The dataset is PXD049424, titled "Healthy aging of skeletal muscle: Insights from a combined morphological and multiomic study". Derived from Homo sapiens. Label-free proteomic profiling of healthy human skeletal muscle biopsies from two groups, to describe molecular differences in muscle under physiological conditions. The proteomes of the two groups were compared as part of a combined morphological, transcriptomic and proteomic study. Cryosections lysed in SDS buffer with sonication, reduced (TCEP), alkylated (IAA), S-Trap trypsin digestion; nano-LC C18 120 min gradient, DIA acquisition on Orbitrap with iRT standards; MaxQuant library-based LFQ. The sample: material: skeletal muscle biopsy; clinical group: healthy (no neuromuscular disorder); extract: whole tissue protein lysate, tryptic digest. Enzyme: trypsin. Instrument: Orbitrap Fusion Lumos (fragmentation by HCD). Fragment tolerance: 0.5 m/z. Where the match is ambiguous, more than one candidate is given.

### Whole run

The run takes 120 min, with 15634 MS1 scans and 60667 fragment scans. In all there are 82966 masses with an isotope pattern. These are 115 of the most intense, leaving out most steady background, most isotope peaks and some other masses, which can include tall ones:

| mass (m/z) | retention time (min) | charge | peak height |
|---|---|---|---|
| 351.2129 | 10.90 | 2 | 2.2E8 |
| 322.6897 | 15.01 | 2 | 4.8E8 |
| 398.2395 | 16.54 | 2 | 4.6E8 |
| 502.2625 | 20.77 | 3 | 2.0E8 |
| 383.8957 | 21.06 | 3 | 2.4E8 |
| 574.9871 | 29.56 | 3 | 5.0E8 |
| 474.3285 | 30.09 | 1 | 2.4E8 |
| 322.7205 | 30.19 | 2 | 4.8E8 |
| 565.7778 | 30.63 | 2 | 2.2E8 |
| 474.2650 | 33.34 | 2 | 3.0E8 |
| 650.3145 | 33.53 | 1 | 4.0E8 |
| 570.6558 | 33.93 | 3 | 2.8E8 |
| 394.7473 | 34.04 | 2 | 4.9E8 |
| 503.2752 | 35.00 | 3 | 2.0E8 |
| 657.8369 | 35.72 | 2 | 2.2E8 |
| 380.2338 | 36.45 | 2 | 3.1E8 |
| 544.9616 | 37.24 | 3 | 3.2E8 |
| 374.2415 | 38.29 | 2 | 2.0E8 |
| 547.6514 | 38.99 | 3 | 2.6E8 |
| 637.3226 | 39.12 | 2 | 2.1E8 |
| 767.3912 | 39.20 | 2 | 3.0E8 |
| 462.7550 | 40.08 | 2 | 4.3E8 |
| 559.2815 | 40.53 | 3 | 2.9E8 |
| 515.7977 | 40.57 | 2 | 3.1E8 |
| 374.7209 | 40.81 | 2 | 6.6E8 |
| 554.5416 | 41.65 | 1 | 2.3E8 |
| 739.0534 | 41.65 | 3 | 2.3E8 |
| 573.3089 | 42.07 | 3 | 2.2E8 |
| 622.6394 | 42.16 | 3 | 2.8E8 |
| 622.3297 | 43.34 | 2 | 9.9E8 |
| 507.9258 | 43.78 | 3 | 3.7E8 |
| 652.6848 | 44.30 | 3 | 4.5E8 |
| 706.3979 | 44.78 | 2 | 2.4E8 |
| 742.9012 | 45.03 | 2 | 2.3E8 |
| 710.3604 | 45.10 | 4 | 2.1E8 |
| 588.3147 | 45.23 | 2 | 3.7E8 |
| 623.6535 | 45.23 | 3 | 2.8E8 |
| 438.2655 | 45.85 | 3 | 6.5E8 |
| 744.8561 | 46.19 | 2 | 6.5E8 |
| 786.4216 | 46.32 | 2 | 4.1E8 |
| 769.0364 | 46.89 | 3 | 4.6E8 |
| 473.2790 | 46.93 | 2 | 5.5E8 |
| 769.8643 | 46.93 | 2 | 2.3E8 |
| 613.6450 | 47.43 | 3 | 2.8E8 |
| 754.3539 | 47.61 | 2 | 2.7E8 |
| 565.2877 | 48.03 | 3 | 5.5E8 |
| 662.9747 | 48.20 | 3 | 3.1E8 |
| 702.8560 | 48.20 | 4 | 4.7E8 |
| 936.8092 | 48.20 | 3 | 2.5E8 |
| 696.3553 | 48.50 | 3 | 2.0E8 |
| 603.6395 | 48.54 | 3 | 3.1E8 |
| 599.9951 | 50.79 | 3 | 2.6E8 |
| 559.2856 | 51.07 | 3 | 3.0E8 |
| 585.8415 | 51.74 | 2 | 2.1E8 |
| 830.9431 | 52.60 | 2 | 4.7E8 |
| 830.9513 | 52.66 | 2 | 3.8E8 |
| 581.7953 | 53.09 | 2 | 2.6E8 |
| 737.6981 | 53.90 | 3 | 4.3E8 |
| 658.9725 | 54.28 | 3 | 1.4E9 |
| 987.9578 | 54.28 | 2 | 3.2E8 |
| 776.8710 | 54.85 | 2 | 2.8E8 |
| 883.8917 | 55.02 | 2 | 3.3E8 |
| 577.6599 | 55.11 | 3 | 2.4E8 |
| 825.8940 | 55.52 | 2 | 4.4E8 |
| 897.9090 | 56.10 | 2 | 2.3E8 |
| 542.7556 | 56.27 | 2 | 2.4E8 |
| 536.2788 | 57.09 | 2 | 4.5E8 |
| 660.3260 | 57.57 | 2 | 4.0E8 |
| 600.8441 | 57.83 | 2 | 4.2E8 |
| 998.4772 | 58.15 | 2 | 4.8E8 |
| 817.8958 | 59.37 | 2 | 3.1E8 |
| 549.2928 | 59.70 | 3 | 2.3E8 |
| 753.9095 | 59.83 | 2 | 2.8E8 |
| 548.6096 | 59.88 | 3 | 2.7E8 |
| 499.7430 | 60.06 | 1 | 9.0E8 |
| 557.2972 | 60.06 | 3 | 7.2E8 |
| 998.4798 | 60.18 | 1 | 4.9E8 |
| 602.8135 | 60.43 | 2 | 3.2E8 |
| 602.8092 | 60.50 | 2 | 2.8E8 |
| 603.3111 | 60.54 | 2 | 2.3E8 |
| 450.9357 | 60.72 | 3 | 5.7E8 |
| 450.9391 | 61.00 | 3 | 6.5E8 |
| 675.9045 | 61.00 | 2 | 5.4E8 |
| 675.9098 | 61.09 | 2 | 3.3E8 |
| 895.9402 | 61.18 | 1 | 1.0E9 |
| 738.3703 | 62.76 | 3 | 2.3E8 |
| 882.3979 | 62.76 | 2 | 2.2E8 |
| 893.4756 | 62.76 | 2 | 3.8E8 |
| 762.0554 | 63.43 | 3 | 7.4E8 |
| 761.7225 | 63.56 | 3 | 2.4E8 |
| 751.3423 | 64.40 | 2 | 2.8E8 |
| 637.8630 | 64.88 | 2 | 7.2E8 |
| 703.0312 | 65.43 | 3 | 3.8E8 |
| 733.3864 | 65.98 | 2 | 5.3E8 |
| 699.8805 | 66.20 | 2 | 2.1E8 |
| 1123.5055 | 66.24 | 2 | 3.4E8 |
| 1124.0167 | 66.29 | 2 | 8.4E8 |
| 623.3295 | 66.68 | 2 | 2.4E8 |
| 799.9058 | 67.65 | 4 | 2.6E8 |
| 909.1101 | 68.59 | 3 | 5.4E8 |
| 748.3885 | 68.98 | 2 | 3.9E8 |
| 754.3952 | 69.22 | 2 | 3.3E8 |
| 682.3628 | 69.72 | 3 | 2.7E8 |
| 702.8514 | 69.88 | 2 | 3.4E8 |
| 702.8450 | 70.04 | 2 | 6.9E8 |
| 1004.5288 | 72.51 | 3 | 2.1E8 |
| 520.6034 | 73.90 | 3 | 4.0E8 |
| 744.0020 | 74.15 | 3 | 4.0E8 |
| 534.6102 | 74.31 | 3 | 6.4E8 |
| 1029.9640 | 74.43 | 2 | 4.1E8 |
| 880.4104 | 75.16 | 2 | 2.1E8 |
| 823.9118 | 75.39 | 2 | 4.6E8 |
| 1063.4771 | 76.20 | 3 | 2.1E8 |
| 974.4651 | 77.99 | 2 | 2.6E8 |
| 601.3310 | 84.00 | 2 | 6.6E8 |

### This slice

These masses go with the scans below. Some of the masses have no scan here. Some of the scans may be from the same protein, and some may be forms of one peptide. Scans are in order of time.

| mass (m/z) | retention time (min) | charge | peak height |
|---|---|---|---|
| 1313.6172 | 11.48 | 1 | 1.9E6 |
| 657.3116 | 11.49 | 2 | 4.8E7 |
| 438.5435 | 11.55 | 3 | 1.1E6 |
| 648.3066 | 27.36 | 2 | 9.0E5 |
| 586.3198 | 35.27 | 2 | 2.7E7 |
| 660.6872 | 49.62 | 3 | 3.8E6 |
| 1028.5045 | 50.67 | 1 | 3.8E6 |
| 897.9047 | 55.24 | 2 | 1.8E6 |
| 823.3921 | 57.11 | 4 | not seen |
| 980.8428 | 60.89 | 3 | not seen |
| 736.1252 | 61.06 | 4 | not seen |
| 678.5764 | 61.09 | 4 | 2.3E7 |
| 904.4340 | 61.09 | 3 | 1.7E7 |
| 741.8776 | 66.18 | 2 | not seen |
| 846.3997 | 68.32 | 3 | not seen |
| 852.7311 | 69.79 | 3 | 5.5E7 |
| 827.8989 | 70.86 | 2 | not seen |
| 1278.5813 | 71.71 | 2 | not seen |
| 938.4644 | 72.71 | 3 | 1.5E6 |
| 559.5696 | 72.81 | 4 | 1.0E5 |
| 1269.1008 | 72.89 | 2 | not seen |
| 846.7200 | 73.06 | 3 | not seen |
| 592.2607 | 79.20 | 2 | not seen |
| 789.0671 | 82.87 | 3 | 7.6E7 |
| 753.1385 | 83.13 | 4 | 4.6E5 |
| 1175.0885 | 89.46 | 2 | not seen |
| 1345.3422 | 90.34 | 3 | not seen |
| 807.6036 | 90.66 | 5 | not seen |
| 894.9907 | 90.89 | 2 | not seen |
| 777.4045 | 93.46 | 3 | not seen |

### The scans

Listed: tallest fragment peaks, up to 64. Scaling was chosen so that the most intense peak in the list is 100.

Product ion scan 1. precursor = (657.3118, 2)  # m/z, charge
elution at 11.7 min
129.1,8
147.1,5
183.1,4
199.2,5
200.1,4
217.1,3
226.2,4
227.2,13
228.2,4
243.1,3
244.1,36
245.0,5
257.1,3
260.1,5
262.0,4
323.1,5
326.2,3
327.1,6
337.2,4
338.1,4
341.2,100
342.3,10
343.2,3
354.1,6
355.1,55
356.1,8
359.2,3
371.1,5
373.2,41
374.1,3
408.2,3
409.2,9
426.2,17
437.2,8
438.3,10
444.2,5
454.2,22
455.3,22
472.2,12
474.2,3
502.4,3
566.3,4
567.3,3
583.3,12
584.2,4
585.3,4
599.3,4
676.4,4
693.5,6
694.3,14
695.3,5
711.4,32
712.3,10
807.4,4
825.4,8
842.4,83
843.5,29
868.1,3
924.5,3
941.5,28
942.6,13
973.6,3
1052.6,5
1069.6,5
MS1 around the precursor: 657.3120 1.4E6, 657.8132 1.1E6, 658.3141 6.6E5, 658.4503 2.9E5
First choice: EDQVMQQNPPK, probability 99%
Protein: Myosin-7 (MYH7, P12883)
Marked peaks: y1-H2O+ = 129.1, y1+ = 147.1, a2+ = 217.1, y2-H2O+ = 226.2, y2-NH3+ or b2-H2O+ = 227.2, y2+ = 244.1, b2+ = 245.0, y3-H2O+ = 323.1, y3+ = 341.2, b3-H2O+ = 355.1, b3+ = 373.2, b3+ isotope = 374.1, y4-H2O+ = 437.2, y4-NH3+ = 438.3, a4+ = 444.2, b4-H2O+ = 454.2, y4+ = 455.3, b4+ = 472.2, y5-NH3+ = 566.3, y5+ = 583.3, y5+ isotope = 584.2, b5-H2O+ = 585.3, y6-NH3+ = 694.3, y6-NH3+ isotope = 695.3, y6+ = 711.4, y6+ isotope = 712.3, y7-NH3+ = 825.4, y7+ = 842.4, y7+ isotope = 843.5, y8-NH3+ = 924.5, y8+ = 941.5, y8+ isotope = 942.6, y9+ = 1069.6

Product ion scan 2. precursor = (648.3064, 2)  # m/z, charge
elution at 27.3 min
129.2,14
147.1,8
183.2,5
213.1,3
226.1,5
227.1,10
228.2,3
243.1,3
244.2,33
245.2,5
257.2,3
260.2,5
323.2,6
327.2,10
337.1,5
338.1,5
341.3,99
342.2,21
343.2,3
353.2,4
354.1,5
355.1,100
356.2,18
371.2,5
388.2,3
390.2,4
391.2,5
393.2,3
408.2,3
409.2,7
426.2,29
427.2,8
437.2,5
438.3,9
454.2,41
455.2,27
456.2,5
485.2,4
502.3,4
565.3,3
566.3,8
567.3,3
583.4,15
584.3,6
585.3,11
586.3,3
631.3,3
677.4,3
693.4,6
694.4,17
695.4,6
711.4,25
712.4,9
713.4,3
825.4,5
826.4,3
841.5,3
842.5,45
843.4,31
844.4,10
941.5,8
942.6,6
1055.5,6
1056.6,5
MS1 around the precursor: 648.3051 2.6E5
Compared with scan 1, this peptide measures about 18.01 Da lighter. Recurring here: that scan's y1+, y2+, y3+, y4+, y5+, y6+, y7+ and y8+. Moved by the same mass: that scan's b2+ to 227.1, b3+ to 355.1, b4+ to 454.2.
First choice: ED[Dehydrated]QVMQQNPPK, probability 60%; E[Dehydrated]DQVMQQNPPK, probability 20%
Localization is not certain.
Protein: Myosin-7 (MYH7, P12883), if the peptide is right
Marked peaks, taking the likeliest candidate: y1-H2O+ = 129.2, y1+ = 147.1, y2-H2O+ = 226.1, b2+ = 227.1, y2+ = 244.2, y3-H2O+ = 323.2, a3+ = 327.2, b3-H2O+ = 337.1, b3-NH3+ = 338.1, y3+ = 341.3, b3+ = 355.1, b3+ isotope = 356.2, a4+ = 426.2, b4-NH3+ = 437.2, y4-NH3+ = 438.3, b4+ = 454.2, y4+ = 455.2, y4+ isotope = 456.2, y5-H2O+ = 565.3, y5-NH3+ = 566.3, y5+ = 583.4, y5+ isotope = 584.3, b5+ = 585.3, b5+ isotope = 586.3, y6-H2O+ = 693.4, y6-NH3+ = 694.4, y6+ = 711.4, y6+ isotope = 712.4, b6+ = 713.4, y7-NH3+ = 825.4, y7-NH3+ isotope = 826.4, b7+ = 841.5, y7+ = 842.5, y7+ isotope = 843.4, y8+ = 941.5

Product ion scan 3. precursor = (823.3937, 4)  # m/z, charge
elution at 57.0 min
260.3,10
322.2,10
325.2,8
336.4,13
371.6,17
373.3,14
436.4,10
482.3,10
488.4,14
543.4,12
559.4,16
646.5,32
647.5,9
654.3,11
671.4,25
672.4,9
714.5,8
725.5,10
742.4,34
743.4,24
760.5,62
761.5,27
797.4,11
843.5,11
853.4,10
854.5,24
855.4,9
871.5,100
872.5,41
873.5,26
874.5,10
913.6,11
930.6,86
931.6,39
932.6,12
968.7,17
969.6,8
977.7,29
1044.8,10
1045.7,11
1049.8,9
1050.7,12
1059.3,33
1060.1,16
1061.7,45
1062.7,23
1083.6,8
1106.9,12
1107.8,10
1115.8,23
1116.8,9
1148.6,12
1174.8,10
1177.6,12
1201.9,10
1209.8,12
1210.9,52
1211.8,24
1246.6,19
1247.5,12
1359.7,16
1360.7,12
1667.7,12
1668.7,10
First choice: QREEQAEPDGTEEAD[Dehydrated]KSAYLMGLNSADLLK, probability 20%; QREEQAEPDGTEEADKS[Dehydrated]AYLMGLNSADLLK, probability 20%; QREEQAEPDGT[Dehydrated]EEADKSAYLMGLNSADLLK, probability 20%; QREEQAEPDGTE[Dehydrated]EADKSAYLMGLNSADLLK, probability 10%
Localization is not certain.
Protein: Myosin-7 (MYH7, P12883), if the peptide is right
Marked peaks, taking the likeliest candidate: y2+ = 260.3, b5++ = 336.4, y3+ = 373.3, b7++ = 436.4, y4+ = 488.4, b4+ = 543.4, y5+ = 559.4, y6+ = 646.5, y6+ isotope = 647.5, b5-NH3+ = 654.3, b5+ = 671.4, b5+ isotope = 672.4, a6+ = 714.5, b6-NH3+ = 725.5, b6+ = 742.4, y7+ = 760.5, y7+ isotope = 761.5, a7+ = 843.5, b7-H2O+ = 853.4, b7-NH3+ = 854.5, b7-NH3+ isotope = 855.4, b7+ = 871.5, b7+ isotope = 872.5, y8+ = 873.5, y8+ isotope = 874.5, y9-NH3+ = 913.6, y9+ = 930.6, y9+ isotope = 931.6, b18-H2O++ or b8+ = 968.7, b18++ = 977.7, b19++ = 1059.3, y10+ = 1061.7, y10+ isotope = 1062.7, b9+ = 1083.6, b20++ = 1115.8, y11+ = 1174.8, y23-H2O++ = 1201.9, b22++ = 1209.8, y23++ = 1210.9, b15+ = 1667.7, b15+ isotope = 1668.7

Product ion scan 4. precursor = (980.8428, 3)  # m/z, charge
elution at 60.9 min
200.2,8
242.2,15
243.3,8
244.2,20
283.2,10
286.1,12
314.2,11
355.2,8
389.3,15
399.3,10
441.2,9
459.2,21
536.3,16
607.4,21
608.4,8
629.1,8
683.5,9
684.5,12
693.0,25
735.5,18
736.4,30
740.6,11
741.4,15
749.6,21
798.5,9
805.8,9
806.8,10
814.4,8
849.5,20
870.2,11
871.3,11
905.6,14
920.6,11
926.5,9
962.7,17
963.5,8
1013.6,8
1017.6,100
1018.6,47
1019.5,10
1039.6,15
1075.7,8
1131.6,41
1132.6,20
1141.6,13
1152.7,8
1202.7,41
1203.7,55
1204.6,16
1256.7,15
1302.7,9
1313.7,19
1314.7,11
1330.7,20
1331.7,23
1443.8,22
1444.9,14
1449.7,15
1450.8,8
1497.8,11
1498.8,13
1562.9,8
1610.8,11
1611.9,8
First choice: KDQSPGKGTLEDQIIQANPALEAFGNAK, probability 99%
Protein: Myosin-7 (MYH7, P12883)
Marked peaks: y2-H2O+ = 200.2, b2+ = 244.2, y3-H2O+ = 314.2, b3-NH3+ = 355.2, y4+ = 389.3, b4-H2O+ = 441.2, b4+ = 459.2, y5+ = 536.3, y6+ = 607.4, y6+ isotope = 608.4, b12++ = 629.1, b13++ = 693.0, y7+ = 736.4, b14-H2O++ = 740.6, b7+ = 741.4, b14++ = 749.6, b8+ = 798.5, b15++ = 805.8, y8+ = 849.5, b16++ = 870.2, b17++ = 905.6, y9+ = 920.6, b18++ = 962.7, y10+ = 1017.6, y10+ isotope = 1018.6, y11+ = 1131.6, y11+ isotope = 1132.6, b11+ = 1141.6, y12+ = 1202.7, b12+ = 1256.7, y13-NH3+ = 1313.7, y13-NH3+ isotope = 1314.7, y13+ = 1330.7, y14+ = 1443.8, y14+ isotope = 1444.9, b14+ = 1497.8, b14+ isotope = 1498.8, b15+ = 1610.8, b15+ isotope = 1611.9

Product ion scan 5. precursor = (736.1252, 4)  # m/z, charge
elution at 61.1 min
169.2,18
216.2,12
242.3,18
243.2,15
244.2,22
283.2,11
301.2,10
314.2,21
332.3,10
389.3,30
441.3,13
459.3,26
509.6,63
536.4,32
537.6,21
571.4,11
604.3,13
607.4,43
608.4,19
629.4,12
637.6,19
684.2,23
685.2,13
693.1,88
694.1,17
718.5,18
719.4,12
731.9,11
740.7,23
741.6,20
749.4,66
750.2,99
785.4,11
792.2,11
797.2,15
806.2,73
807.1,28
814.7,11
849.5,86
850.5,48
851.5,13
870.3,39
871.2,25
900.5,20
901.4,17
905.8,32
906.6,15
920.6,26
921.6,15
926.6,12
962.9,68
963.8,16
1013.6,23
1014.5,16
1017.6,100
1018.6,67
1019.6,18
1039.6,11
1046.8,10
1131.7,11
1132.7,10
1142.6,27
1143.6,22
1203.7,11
First choice: KDQSPGKGTLEDQIIQAN[Deamidated]PALEAFGNAK, probability 20%; KDQSPGKGTLEDQIIQ[Deamidated]ANPALEAFGNAK, probability 15%; KDQ[Deamidated]SPGKGTLEDQIIQANPALEAFGNAK, probability 15%; KDQSPGKGTLEDQ[Deamidated]IIQANPALEAFGNAK, probability 10%
Localization is not certain.
Protein: Myosin-7 (MYH7, P12883), if the peptide is right
Marked peaks, taking the likeliest candidate: a2+ = 216.2, b2+ = 244.2, y3-H2O+ = 314.2, y3+ = 332.3, y4+ = 389.3, b4-H2O+ = 441.3, b4+ = 459.3, y10++ = 509.6, y5+ = 536.4, b11++ = 571.4, b17+++ = 604.3, y6+ = 607.4, y6+ isotope = 608.4, b13++ = 693.1, parent-H2O++++ = 731.9, b14-H2O++ = 740.7, b14++ = 749.4, b15++ = 806.2, y8+ = 849.5, y8+ isotope = 850.5, b16++ = 870.3, b17++ = 905.8, y9+ = 920.6, y9+ isotope = 921.6, b18++ = 962.9, y10+ = 1017.6, y10+ isotope = 1018.6, y12+ = 1203.7

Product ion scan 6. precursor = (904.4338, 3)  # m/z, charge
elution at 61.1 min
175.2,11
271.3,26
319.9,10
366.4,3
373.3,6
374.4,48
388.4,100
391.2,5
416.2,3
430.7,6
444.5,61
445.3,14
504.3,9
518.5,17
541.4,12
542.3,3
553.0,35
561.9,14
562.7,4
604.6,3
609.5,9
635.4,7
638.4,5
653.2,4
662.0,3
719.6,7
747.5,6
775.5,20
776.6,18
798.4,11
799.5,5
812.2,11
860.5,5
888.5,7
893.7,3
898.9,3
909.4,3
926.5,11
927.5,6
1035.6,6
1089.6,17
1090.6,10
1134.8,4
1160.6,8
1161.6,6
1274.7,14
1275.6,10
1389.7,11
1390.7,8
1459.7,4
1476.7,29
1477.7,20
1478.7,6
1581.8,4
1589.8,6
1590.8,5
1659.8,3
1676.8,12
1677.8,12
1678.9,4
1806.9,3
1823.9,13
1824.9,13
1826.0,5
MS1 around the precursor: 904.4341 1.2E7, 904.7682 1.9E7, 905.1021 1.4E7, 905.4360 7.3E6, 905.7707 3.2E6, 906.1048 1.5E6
First choice: RSEAPPHIFSISDNAYQYMLTDR, probability 99%
Protein: Myosin-7 (MYH7, P12883) (or a close relative)
Marked peaks: y1+ = 175.2, b5++ = 271.3, b6++ = 319.9, b7++ = 388.4, y3+ = 391.2, a4+ = 416.2, b4+ or b8++ = 444.5, y4+ = 504.3, b9++ = 518.5, b5+ = 541.4, b5+ isotope = 542.3, b10-H2O++ = 553.0, b10++ = 561.9, b11-H2O++ = 609.5, y5+ = 635.4, b6+ = 638.4, b12++ = 662.0, b13++ = 719.6, a7+ = 747.5, b7+ = 775.5, y6+ = 798.4, y6+ isotope = 799.5, b15++ = 812.2, a8+ = 860.5, b8+ = 888.5, b16++ = 893.7, y7-NH3+ = 909.4, y7+ = 926.5, y7+ isotope = 927.5, b9+ = 1035.6, y8+ = 1089.6, y8+ isotope = 1090.6, y19++ = 1134.8, y9+ = 1160.6, y9+ isotope = 1161.6, y10+ = 1274.7, y10+ isotope = 1275.6, y11+ = 1389.7, y11+ isotope = 1390.7, y12-NH3+ = 1459.7, y12+ = 1476.7, y12+ isotope = 1477.7, y13+ = 1589.8, y13+ isotope = 1590.8, y14-NH3+ = 1659.8, y14+ = 1676.8, y14+ isotope = 1677.8, y15-NH3+ = 1806.9, y15+ = 1823.9, y15+ isotope = 1824.9

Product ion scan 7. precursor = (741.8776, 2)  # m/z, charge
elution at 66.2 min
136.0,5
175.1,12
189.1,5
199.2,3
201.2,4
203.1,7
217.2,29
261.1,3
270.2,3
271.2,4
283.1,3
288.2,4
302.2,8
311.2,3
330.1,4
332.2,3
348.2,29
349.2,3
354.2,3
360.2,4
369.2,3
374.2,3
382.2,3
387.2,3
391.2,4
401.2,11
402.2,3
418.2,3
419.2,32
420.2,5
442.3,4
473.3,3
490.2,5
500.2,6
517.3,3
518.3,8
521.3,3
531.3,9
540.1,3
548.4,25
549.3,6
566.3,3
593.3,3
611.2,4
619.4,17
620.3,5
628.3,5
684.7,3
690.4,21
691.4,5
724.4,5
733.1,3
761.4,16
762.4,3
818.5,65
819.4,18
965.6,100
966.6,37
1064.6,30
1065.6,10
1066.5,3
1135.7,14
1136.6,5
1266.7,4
First choice: SEMAVFGAAAPYLR, probability 99%
Protein: Myosin-7 (MYH7, P12883)
Marked peaks: imm(Y) = 136.0, y1+ = 175.1, a2+ = 189.1, b2-H2O+ = 199.2, b2+ = 217.2, y2-H2O+ = 270.2, y2-NH3+ = 271.2, y2+ = 288.2, b3-H2O+ = 330.1, b3+ = 348.2, a4+ = 391.2, b4-H2O+ = 401.2, b4+ = 419.2, b4+ isotope = 420.2, a5+ = 490.2, b5-H2O+ = 500.2, b5+ = 518.3, y4-NH3+ = 531.3, y4+ = 548.4, y4+ isotope = 549.3, y5+ = 619.4, y5+ isotope = 620.3, y6+ = 690.4, y6+ isotope = 691.4, parent-H2O++ = 733.1, y7+ = 761.4, y7+ isotope = 762.4, y8+ = 818.5, y8+ isotope = 819.4, y9+ = 965.6, y9+ isotope = 966.6, y10+ = 1064.6, y10+ isotope = 1065.6, y11+ = 1135.7, y11+ isotope = 1136.6, y12+ = 1266.7

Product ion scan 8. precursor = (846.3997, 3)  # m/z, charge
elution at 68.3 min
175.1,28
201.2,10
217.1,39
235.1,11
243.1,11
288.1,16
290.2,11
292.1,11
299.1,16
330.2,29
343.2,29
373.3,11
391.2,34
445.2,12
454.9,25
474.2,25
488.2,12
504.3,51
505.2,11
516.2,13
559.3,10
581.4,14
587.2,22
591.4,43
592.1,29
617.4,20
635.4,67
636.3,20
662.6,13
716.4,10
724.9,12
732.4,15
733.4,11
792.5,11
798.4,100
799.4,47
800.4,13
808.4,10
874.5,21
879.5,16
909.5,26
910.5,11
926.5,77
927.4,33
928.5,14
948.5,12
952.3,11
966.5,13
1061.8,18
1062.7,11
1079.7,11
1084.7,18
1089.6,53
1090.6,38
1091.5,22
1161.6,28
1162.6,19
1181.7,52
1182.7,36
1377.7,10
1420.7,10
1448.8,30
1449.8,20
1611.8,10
Relative to scan 6, this peptide measures about 174.10 Da lighter. The peaks in common include that scan's y1+, y3+, y4+, y5+, y6+, y7+ and y8+. Shifted by that mass, divided by the ion's charge: that scan's b15++ to 724.9 (b14++ here).
First choice: SEAPPHIFSISD[Dehydrated]NAYQYMLTDR, probability 60%; SEAPPHIFSIS[Dehydrated]DNAYQYMLTDR, probability 25%
Localization is not certain.
Protein: Myosin-7 (MYH7, P12883) (or a close relative)
Marked peaks, taking the likeliest candidate: y1+ = 175.1, b2+ = 217.1, b3+ = 288.1, y2+ = 290.2, y3+ = 391.2, y4+ = 504.3, y4+ isotope = 505.2, y5-H2O+ = 617.4, y5+ = 635.4, y5+ isotope = 636.3, b14++ = 724.9, b7+ = 732.4, y6+ = 798.4, y6+ isotope = 799.4, b8+ = 879.5, y7-NH3+ = 909.5, y7-NH3+ isotope = 910.5, y7+ = 926.5, y7+ isotope = 927.4, b9-H2O+ = 948.5, b17++ = 952.3, b9+ = 966.5, b10+ = 1079.7, y8+ = 1089.6, y8+ isotope = 1090.6, b13+ = 1377.7, b14+ = 1448.8, b14+ isotope = 1449.8, b15+ = 1611.8

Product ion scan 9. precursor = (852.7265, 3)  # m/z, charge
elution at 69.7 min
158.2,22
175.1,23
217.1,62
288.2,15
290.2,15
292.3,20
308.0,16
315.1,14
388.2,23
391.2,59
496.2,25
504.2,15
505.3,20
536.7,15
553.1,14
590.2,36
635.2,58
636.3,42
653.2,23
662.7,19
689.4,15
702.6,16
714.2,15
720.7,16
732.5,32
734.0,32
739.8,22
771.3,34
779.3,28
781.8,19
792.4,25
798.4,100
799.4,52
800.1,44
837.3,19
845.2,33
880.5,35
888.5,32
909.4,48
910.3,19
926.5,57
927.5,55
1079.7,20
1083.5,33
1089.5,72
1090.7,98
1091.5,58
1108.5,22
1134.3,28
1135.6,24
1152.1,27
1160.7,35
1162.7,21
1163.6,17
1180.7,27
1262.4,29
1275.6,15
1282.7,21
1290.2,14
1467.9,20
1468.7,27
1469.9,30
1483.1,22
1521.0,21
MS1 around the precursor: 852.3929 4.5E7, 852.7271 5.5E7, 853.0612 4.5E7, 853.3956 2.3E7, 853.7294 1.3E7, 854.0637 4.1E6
Against scan 6, the neutral mass is about 155.12 Da lighter. Shared peaks include scan 6's y1+, y3+, y4+, y5+, y6+, y7+, y8+ and y9+.
First choice: SEAPPHIFSISDN[Deamidated]AYQYMLTDR, probability 85%; SEAPPHIFSISDNAYQ[Deamidated]YMLTDR, probability 5%
Localization is not certain.
Protein: Myosin-7 (MYH7, P12883) (or a close relative)
Marked peaks, taking the likeliest candidate: y1-NH3+ = 158.2, y1+ = 175.1, b2+ = 217.1, b3+ = 288.2, y2+ = 290.2, y3+ = 391.2, y4+ = 504.2, y5+ = 635.2, b7+ = 732.5, y12++ = 739.8, y6+ = 798.4, y6+ isotope = 799.4, y7+ = 926.5, b10+ = 1079.7, b19++ = 1083.5, y8+ = 1089.5, b20++ = 1134.3, y9+ = 1160.7, y10+ = 1275.6

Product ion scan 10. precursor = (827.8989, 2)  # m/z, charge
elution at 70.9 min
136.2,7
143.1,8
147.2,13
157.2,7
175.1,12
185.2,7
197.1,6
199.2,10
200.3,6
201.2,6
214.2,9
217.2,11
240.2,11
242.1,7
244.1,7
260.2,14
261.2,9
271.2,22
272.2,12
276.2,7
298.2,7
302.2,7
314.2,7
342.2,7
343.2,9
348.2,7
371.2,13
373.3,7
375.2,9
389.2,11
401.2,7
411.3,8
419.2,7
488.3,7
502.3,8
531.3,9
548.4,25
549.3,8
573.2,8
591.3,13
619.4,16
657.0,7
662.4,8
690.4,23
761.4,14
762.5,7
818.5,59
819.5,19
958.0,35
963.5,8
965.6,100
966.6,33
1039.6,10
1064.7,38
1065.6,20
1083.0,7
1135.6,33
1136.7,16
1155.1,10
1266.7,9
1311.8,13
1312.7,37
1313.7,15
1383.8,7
Against scan 7, the neutral mass is about 172.04 Da heavier. The peaks in common include that scan's y5+, y6+, y7+, y8+, y9+, y10+, y11+ and y12+. Moved by the same mass: that scan's b2+ to 389.2 (b4+ here), b4+ to 591.3 (b6+ here).
First choice: GDSEMAVFGAAAPYLR, probability 99%
Protein: Myosin-7 (MYH7, P12883)
Marked peaks: imm(Y) = 136.2, y1-H2O+ = 157.2, y1+ = 175.1, b3-H2O+ = 242.1, b3+ = 260.2, y2-NH3+ = 271.2, b4-H2O+ = 371.2, b4+ = 389.2, b5-H2O+ = 502.3, y4-NH3+ = 531.3, y4+ = 548.4, y4+ isotope = 549.3, b6-H2O+ = 573.2, b6+ = 591.3, y5+ = 619.4, a7+ = 662.4, y6+ = 690.4, y7+ = 761.4, y7+ isotope = 762.5, y8+ = 818.5, y8+ isotope = 819.5, y9+ = 965.6, y9+ isotope = 966.6, y10+ = 1064.7, y10+ isotope = 1065.6, y11+ = 1135.6, y11+ isotope = 1136.7, y12+ = 1266.7

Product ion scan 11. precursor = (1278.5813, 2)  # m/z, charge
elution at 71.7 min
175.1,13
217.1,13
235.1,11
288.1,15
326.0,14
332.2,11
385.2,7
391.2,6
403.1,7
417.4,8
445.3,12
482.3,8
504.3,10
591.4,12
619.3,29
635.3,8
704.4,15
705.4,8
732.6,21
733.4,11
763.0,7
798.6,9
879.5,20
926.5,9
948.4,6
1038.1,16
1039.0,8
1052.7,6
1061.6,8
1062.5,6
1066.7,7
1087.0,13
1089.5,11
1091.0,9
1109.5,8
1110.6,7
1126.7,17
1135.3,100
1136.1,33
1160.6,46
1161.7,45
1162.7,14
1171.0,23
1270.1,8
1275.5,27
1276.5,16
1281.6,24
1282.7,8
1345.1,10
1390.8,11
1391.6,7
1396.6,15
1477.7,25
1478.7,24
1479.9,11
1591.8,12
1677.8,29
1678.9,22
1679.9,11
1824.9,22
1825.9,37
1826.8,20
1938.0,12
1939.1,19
The same neutral mass as scan 9, at another charge, but 2 min later. Shared peaks include scan 9's y3+, y4+, y5+, y6+, y7+, y8+, y9+ and y10+.
First choice: SEAPPHIFSISDN[Deamidated]AYQYMLTDR, probability 90%
Protein: Myosin-7 (MYH7, P12883) (or a close relative)
Marked peaks: y1+ = 175.1, b2+ = 217.1, b3+ = 288.1, b4+ = 385.2, y3+ = 391.2, b5+ = 482.3, y4+ = 504.3, b6+ = 619.3, y5+ = 635.3, a7+ = 704.4, b7+ = 732.6, b7+ isotope = 733.4, y6+ = 798.6, b8+ = 879.5, y7+ = 926.5, b9-H2O+ = 948.4, y17++ = 1038.1, b10-H2O+ = 1061.6, b10-H2O+ isotope = 1062.5, y8+ = 1089.5, y19++ = 1135.3, y9+ = 1160.6, y10+ = 1275.5, y10+ isotope = 1276.5, b12+ = 1281.6, b12+ isotope = 1282.7, y11+ = 1390.8, y11+ isotope = 1391.6, b13+ = 1396.6, y12+ = 1477.7, y12+ isotope = 1478.7, y14+ = 1677.8, y14+ isotope = 1678.9, y15+ = 1824.9, y16+ = 1938.0

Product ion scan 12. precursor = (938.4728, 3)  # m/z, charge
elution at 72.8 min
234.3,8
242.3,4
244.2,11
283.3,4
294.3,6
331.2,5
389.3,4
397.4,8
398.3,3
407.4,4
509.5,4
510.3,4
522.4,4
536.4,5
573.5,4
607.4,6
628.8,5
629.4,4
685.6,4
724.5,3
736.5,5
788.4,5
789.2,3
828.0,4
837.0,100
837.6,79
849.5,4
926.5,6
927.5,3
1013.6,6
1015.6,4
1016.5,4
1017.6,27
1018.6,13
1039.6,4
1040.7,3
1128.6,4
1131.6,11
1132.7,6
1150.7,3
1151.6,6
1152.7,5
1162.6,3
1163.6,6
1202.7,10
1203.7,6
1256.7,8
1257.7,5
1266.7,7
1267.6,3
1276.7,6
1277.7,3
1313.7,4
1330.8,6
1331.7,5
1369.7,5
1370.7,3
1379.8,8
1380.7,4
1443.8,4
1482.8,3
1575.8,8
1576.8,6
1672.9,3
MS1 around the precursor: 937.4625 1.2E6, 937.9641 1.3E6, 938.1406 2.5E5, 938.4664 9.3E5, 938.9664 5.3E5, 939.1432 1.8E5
First choice: DQSPGKGTLEDQIIQANPALEAFGNAK picked at isotope +1, probability 60%; DQSPGKGTLEDQIIQ[Deamidated]ANPALEAFGNAK, probability 15%; DQSPGKGTLEDQIIQAN[Deamidated]PALEAFGNAK, probability 10%
Protein: Myosin-7 (MYH7, P12883)
Marked peaks, taking the likeliest candidate: b5-H2O++ = 234.3, b2+ = 244.2, b3+ = 331.2, y4+ = 389.3, y10++ = 509.5, y5+ = 536.4, y6+ = 607.4, b13++ = 685.6, y7+ = 736.5, y8+ = 849.5, b10+ = 1013.6, y10+ = 1017.6, y10+ isotope = 1018.6, b11+ = 1128.6, y11+ = 1131.6, y11+ isotope = 1132.7, y12+ = 1202.7, b12+ = 1256.7, b12+ isotope = 1257.7, y13-NH3+ = 1313.7, y13+ = 1330.8, y13+ isotope = 1331.7, b13+ = 1369.7, b13+ isotope = 1370.7, y14+ = 1443.8, b14+ = 1482.8

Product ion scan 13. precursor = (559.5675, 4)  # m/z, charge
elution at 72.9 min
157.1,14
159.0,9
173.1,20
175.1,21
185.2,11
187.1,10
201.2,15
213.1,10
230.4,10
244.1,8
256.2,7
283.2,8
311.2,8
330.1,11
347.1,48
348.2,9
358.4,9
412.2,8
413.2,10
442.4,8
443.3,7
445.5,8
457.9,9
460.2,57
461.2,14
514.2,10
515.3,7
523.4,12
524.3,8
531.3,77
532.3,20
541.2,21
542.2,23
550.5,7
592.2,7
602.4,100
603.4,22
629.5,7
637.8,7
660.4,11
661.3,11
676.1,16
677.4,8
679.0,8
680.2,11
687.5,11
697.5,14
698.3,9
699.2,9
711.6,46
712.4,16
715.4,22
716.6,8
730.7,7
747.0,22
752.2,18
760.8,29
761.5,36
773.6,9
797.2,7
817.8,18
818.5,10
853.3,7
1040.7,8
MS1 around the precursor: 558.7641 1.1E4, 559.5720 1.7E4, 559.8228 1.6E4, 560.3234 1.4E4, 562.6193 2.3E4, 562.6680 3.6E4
First choice: TVNTKRVIQYFAVIAAIGDR, probability 90%
Protein: Myosin-7 (MYH7, P12883)
Marked peaks: y1-H2O+ = 157.1, a2+ = 173.1, y1+ = 175.1, b2+ = 201.2, y3+ = 347.1, y7++ = 358.4, y4-H2O+ = 442.4, y4+ = 460.2, y4+ isotope = 461.2, y5-NH3+ = 514.2, y5+ = 531.3, y5+ isotope = 532.3, y6+ = 602.4, y6+ isotope = 603.4, b11++ = 676.1, b12++ = 711.6, y7+ = 715.4, y7+ isotope = 716.6, b13-H2O++ = 752.2, b13++ = 760.8, b14++ = 817.8, b15++ = 853.3, b9+ = 1040.7

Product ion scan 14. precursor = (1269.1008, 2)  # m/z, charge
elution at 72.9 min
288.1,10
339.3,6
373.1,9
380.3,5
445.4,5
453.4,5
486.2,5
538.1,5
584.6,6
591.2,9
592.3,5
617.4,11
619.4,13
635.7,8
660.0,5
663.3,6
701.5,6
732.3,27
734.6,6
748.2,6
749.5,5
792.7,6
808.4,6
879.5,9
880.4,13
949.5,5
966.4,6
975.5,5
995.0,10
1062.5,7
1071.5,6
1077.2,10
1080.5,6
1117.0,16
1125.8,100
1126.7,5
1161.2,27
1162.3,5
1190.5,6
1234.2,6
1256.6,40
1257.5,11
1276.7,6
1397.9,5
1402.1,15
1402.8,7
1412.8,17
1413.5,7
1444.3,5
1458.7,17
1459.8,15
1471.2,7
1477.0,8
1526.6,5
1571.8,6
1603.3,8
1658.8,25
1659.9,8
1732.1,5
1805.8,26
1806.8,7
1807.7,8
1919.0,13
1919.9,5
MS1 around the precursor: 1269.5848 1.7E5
First choice: unassigned

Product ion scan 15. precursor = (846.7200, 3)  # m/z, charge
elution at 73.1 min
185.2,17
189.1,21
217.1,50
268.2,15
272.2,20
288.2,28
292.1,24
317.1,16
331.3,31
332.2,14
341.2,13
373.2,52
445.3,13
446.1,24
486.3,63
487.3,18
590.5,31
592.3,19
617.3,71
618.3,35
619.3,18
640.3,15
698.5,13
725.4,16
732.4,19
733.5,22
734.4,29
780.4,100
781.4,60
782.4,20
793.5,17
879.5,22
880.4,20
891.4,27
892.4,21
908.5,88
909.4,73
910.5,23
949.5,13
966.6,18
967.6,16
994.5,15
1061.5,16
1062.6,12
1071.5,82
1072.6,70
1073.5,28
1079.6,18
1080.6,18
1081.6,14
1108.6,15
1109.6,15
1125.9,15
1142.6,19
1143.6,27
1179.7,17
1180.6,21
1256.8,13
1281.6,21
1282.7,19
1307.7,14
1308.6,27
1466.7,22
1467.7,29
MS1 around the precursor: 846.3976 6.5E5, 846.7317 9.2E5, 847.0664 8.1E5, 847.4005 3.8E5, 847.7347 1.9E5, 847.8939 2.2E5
First choice: unassigned

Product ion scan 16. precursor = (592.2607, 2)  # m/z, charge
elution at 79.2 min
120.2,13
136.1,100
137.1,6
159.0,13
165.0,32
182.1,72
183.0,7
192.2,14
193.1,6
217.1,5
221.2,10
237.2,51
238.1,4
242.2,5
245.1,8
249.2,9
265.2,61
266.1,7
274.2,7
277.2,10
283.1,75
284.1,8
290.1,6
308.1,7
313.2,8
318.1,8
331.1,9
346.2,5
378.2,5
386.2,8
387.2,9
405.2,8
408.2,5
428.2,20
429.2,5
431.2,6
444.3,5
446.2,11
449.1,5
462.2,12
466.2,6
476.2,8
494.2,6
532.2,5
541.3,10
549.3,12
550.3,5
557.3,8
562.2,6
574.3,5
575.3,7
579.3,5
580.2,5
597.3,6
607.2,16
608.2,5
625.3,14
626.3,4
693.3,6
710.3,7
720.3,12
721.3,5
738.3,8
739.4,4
First choice: YGSWMIYTY, probability 99%
Protein: Myosin-7 (MYH7, P12883)
Marked peaks: imm(W) = 159.0, y1-NH3+ = 165.0, y1+ = 182.1, b2+ = 221.2, y2+ = 283.1, b3-H2O+ = 290.1, b3+ = 308.1, y3-H2O+ = 428.2, y3+ = 446.2, a4+ = 466.2, b4-H2O+ = 476.2, b4+ = 494.2, y4-H2O+ = 541.3, a5+ = 597.3, b5-H2O+ = 607.2, b5-H2O+ isotope = 608.2, b5+ = 625.3, b5+ isotope = 626.3, a6+ = 710.3, b6-H2O+ = 720.3, b6-H2O+ isotope = 721.3, b6+ = 738.3, b6+ isotope = 739.4

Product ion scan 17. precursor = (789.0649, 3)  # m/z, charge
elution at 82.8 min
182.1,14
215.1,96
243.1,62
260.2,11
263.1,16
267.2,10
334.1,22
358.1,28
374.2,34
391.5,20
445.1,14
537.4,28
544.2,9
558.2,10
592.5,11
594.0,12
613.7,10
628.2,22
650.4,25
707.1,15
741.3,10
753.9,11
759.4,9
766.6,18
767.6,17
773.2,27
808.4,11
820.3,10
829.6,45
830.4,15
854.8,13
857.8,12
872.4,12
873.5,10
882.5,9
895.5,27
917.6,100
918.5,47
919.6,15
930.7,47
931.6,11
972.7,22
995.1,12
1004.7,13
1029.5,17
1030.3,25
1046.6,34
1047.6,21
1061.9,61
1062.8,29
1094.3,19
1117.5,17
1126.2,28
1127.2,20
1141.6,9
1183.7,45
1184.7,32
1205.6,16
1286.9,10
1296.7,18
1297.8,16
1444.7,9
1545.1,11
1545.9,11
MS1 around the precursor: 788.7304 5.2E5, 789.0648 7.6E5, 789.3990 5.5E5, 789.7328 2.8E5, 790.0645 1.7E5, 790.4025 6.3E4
First choice: not identified

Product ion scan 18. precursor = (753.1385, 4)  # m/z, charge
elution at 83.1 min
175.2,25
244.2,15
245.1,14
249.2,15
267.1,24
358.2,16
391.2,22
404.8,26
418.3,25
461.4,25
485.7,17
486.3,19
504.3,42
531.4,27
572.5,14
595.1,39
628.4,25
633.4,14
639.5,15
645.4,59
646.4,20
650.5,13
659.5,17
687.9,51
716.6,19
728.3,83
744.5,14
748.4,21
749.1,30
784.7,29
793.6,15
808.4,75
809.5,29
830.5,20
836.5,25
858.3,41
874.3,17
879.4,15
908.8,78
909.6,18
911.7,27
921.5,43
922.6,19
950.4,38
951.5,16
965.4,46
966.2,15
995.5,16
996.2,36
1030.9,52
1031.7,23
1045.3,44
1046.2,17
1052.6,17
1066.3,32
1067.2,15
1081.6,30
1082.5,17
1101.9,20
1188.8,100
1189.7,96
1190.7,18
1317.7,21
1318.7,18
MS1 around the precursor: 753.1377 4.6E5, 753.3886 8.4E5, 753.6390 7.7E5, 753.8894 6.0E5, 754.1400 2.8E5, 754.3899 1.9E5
First choice: FDKIEDMAMLTFLHEPAVLYNLKDR, probability 99%
Protein: Myosin-7 (MYH7, P12883)
Marked peaks: y1+ = 175.2, b3+ = 391.2, y6++ = 404.8, y3+ = 418.3, y7++ = 461.4, y12+++ = 485.7, b4-H2O+ = 486.3, b4+ = 504.3, y4+ = 531.4, y14+++ = 572.5, y10++ = 595.1, y5-NH3+ = 628.4, b5+ = 633.4, y5+ = 645.4, y5+ isotope = 646.4, y11++ = 659.5, y12++ = 728.3, b6+ = 748.4, y13++ = 784.7, y6+ = 808.4, y6+ isotope = 809.5, y14++ = 858.3, b7+ = 879.4, y15++ = 908.8, b15++ = 911.7, y7+ = 921.5, y7+ isotope = 922.6, b8+ = 950.4, b8+ isotope = 951.5, y16++ = 965.4, b17++ = 995.5, y17++ = 1030.9, b18++ = 1045.3, y18++ = 1066.3, b9+ = 1081.6, b9+ isotope = 1082.5, b19++ = 1101.9, y10+ = 1188.8, y11+ = 1317.7, y11+ isotope = 1318.7

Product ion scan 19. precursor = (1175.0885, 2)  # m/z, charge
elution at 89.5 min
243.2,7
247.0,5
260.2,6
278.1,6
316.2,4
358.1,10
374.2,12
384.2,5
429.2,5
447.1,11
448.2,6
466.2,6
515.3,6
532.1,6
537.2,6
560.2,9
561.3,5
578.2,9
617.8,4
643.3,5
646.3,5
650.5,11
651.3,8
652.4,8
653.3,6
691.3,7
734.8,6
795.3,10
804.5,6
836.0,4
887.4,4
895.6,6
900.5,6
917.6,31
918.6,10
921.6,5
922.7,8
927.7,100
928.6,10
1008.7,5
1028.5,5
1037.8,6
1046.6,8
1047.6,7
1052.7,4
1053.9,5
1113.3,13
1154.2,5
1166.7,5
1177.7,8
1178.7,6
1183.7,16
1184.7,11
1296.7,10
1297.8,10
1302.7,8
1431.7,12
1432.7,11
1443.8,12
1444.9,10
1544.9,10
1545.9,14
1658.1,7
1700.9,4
First choice: IEDMAMLTFLHEPAVLYNLK picked at isotope +1, probability 70%
Protein: Myosin-7 (MYH7, P12883), if the peptide is right
Marked peaks: y2+ = 260.2, b3+ = 358.1, y3+ = 374.2, y4+ = 537.2, b5+ = 560.2, y5+ = 650.5, b6+ = 691.3, b7+ = 804.5, b8-H2O+ = 887.4, y8-NH3+ = 900.5, y8+ = 917.6, y8+ isotope = 918.6, y16-H2O++ = 921.6, y9-H2O+ = 1028.5, y9+ = 1046.6, y9+ isotope = 1047.6, b9+ = 1052.7, y10-NH3+ = 1166.7, y10+ = 1183.7, y10+ isotope = 1184.7, y11+ = 1296.7, y11+ isotope = 1297.8, b11+ = 1302.7, b12+ = 1431.7, b12+ isotope = 1432.7, y12+ = 1443.8, y12+ isotope = 1444.9, y13+ = 1544.9, y14+ = 1658.1

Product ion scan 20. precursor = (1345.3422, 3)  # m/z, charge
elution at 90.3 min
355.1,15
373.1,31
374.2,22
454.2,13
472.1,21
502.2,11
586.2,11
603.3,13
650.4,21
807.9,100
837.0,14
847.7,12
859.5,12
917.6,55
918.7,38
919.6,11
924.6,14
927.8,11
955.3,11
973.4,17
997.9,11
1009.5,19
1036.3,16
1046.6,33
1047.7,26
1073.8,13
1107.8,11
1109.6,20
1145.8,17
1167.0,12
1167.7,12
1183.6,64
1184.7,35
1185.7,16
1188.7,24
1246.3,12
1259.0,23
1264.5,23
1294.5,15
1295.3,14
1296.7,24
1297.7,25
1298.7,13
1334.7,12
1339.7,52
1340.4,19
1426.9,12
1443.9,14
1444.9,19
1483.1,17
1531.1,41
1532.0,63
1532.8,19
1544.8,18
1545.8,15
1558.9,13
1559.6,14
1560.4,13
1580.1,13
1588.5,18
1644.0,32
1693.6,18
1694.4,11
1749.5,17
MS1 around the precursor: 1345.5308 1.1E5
First choice: EDQVMQQNPPKFDKIEDMAMLTFLHEPAVLYNLK picked at isotope +1, probability 75%
Protein: Myosin-7 (MYH7, P12883), if the peptide is right
Marked peaks: b3-H2O+ = 355.1, b3+ = 373.1, b4-H2O+ = 454.2, b4+ = 472.1, b5-NH3+ = 586.2, b5+ = 603.3, y5+ = 650.4, y8+ = 917.6, y8+ isotope = 918.7, b8+ = 973.4, y9+ = 1046.6, y9+ isotope = 1047.7, y10+ = 1183.6, y10+ isotope = 1184.7, b20++ = 1188.7, y11+ = 1296.7, y11+ isotope = 1297.7, y12+ = 1443.9, y26++ = 1531.1, y13+ = 1544.8, y13+ isotope = 1545.8, b26++ = 1558.9

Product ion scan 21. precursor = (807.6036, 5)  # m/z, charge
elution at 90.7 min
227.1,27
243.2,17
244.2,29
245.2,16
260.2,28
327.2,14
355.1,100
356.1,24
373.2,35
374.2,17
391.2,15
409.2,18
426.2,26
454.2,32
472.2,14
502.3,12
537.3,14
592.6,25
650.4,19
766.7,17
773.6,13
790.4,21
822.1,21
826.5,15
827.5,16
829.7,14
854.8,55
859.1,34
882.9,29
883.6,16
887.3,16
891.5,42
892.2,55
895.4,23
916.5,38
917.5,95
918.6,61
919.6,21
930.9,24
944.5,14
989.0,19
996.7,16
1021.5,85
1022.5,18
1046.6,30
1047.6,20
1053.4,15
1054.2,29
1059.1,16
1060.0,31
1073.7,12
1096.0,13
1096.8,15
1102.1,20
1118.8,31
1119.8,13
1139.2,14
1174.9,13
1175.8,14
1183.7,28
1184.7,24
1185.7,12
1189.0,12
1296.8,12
First choice: EDQVMQQN[Deamidated]PPKFDKIEDMAMLTFLHEPAVLYNLK, probability 35%; EDQVMQQ[Deamidated]NPPKFDKIEDMAMLTFLHEPAVLYNLK, probability 15%; EDQVMQ[Deamidated]QNPPKFDKIEDMAMLTFLHEPAVLYNLK, probability 10%; EDQVMQQNPPKFDKIEDMAMLTFLHEPAVLYNLK picked at isotope +1, probability 5%
Protein: Myosin-7 (MYH7, P12883), if the peptide is right
Marked peaks, taking the likeliest candidate: b2-H2O+ = 227.1, y2-NH3+ = 243.2, y2+ = 260.2, b3-H2O+ = 355.1, b3+ = 373.2, y3+ = 374.2, b4-H2O+ = 454.2, b4+ = 472.2, y4+ = 537.3, y10++ = 592.6, y5+ = 650.4, y14++ = 829.7, y8+ = 917.5, y8+ isotope = 918.6, y9+ = 1046.6, y9+ isotope = 1047.6, b9-H2O+ or y18++ = 1053.4, y28+++ = 1102.1, y20++ = 1174.9, y10+ = 1183.7, y10+ isotope = 1184.7, b20++ = 1189.0

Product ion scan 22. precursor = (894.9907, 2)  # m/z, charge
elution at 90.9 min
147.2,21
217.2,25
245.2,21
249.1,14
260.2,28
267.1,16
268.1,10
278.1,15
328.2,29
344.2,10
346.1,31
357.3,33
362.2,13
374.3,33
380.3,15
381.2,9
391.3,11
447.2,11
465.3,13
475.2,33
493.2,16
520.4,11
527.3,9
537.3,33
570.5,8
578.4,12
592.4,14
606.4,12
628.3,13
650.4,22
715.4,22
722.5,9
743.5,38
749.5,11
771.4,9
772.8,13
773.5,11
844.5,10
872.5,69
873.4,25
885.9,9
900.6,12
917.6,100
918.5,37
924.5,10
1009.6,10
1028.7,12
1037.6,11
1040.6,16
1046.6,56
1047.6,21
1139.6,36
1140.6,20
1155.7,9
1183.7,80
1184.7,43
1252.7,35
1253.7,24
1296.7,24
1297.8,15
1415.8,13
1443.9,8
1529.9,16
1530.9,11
First choice: MLTFLHEPAVLYNLK, probability 99%
Protein: Myosin-7 (MYH7, P12883)
Marked peaks: y1+ = 147.2, a2+ = 217.2, b2+ = 245.2, y2+ = 260.2, b3-H2O+ = 328.2, b3+ = 346.1, y3-NH3+ = 357.3, y3+ = 374.3, a4+ = 465.3, b4-H2O+ = 475.2, b4+ = 493.2, y4-NH3+ = 520.4, y4+ = 537.3, b10++ = 570.5, a5+ = 578.4, y10++ = 592.4, b5+ = 606.4, y5+ = 650.4, a6+ = 715.4, y12++ = 722.5, b6+ = 743.5, y6+ = 749.5, a7+ = 844.5, b7+ = 872.5, b7+ isotope = 873.4, parent-H2O++ = 885.9, y8-NH3+ = 900.6, y8+ = 917.6, y8+ isotope = 918.5, b9+ = 1040.6, y9+ = 1046.6, y9+ isotope = 1047.6, b10+ = 1139.6, b10+ isotope = 1140.6, y10+ = 1183.7, y10+ isotope = 1184.7, b11+ = 1252.7, b11+ isotope = 1253.7, y11+ = 1296.7, y11+ isotope = 1297.8, b12+ = 1415.8, y12+ = 1443.9, b13+ = 1529.9, b13+ isotope = 1530.9

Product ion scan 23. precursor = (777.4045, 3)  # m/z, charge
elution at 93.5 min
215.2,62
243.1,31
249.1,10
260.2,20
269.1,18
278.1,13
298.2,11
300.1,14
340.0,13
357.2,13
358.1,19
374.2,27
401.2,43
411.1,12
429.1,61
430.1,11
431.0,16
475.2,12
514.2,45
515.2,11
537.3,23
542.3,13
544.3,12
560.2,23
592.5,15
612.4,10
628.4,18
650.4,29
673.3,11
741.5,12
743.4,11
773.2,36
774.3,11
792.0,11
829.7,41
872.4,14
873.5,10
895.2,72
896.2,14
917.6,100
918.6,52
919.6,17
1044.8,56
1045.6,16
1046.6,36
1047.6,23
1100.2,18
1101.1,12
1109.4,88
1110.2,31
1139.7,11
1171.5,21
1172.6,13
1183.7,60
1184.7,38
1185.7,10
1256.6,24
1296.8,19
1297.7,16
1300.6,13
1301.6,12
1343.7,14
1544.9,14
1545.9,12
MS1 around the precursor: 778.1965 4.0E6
Relative to scan 22, the neutral mass is about 541.22 Da heavier. Recurring here: that scan's y3+, y4+, y5+, y8+, y9+, y10+, y10++ and y11+.
First choice: IED[Dehydrated]MAMLTFLHEPAVLYNLK, probability 85%
Protein: Myosin-7 (MYH7, P12883)
Marked peaks: a2+ = 215.2, b2+ = 243.1, y2+ = 260.2, y4++ = 269.1, b3+ = 340.0, y3-NH3+ = 357.2, y3+ = 374.2, a5+ = 514.2, y4+ = 537.3, b5+ = 542.3, y10++ = 592.5, y5+ = 650.4, b6+ = 673.3, y13++ = 773.2, y14++ = 829.7, y15++ = 895.2, y8+ = 917.6, y8+ isotope = 918.6, y18++ = 1044.8, y9+ = 1046.6, y9+ isotope = 1047.6, y19-H2O++ = 1100.2, y19++ = 1109.4, y10+ = 1183.7, y10+ isotope = 1184.7, y11+ = 1296.8, y11+ isotope = 1297.7, y13+ = 1544.9, y13+ isotope = 1545.9

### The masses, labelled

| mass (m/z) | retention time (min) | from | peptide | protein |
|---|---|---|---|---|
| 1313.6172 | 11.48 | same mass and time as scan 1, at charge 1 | EDQVMQQNPPK | MYH7 |
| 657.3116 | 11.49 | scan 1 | EDQVMQQNPPK | MYH7 |
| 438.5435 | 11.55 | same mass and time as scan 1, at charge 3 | EDQVMQQNPPK | MYH7 |
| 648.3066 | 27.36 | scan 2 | ED[Dehydrated]QVMQQNPPK (uncertain) | MYH7, if the peptide is right |
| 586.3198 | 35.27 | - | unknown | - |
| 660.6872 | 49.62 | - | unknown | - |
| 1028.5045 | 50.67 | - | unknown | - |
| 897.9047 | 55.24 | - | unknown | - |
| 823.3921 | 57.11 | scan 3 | QREEQAEPDGTEEAD[Dehydrated]KSAYLMGLNSADLLK (only a guess) | MYH7, if the peptide is right |
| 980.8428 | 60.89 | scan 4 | KDQSPGKGTLEDQIIQANPALEAFGNAK | MYH7 |
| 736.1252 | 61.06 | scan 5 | KDQSPGKGTLEDQIIQAN[Deamidated]PALEAFGNAK (only a guess) | MYH7, if the peptide is right |
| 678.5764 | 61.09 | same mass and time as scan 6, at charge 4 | RSEAPPHIFSISDNAYQYMLTDR | MYH7 (or a close relative) |
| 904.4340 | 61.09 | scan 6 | RSEAPPHIFSISDNAYQYMLTDR | MYH7 (or a close relative) |
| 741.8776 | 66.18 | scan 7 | SEMAVFGAAAPYLR | MYH7 |
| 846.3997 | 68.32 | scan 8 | SEAPPHIFSISD[Dehydrated]NAYQYMLTDR (site uncertain) | MYH7 (or a close relative) |
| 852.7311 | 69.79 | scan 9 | SEAPPHIFSISDN[Deamidated]AYQYMLTDR (site uncertain) | MYH7 (or a close relative) |
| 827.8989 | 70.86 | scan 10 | GDSEMAVFGAAAPYLR | MYH7 |
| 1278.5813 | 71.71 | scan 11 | SEAPPHIFSISDN[Deamidated]AYQYMLTDR | MYH7 (or a close relative) |
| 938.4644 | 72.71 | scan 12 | DQSPGKGTLEDQIIQANPALEAFGNAK picked at isotope +1 (modification uncertain) | MYH7 |
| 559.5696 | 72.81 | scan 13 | TVNTKRVIQYFAVIAAIGDR | MYH7 |
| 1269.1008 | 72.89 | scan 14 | unknown | - |
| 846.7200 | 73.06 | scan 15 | unknown | - |
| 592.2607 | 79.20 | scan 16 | YGSWMIYTY | MYH7 |
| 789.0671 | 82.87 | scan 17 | unknown | - |
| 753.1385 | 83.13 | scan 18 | FDKIEDMAMLTFLHEPAVLYNLKDR | MYH7 |
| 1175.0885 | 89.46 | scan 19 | IEDMAMLTFLHEPAVLYNLK picked at isotope +1 (uncertain) | MYH7, if the peptide is right |
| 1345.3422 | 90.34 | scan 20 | EDQVMQQNPPKFDKIEDMAMLTFLHEPAVLYNLK picked at isotope +1 (uncertain) | MYH7, if the peptide is right |
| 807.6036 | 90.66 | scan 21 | EDQVMQQN[Deamidated]PPKFDKIEDMAMLTFLHEPAVLYNLK (only a guess) | MYH7, if the peptide is right |
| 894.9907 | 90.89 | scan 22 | MLTFLHEPAVLYNLK | MYH7 |
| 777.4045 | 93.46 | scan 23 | IED[Dehydrated]MAMLTFLHEPAVLYNLK | MYH7 |

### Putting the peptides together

- Scans 1, 4, 6, 7, 8, 9, 10, 11, 12, 13, 16, 18, 22 and 23: 12 peptides of Myosin-7 (MYH7, P12883). These scans cover residues 2-17, 73-117, 147-169, 185-204 and 207-234 of its 1935 residues. 2 of the peptides could also come from a close relative. Scans 2, 3, 5, 19, 20 and 21 may belong here too.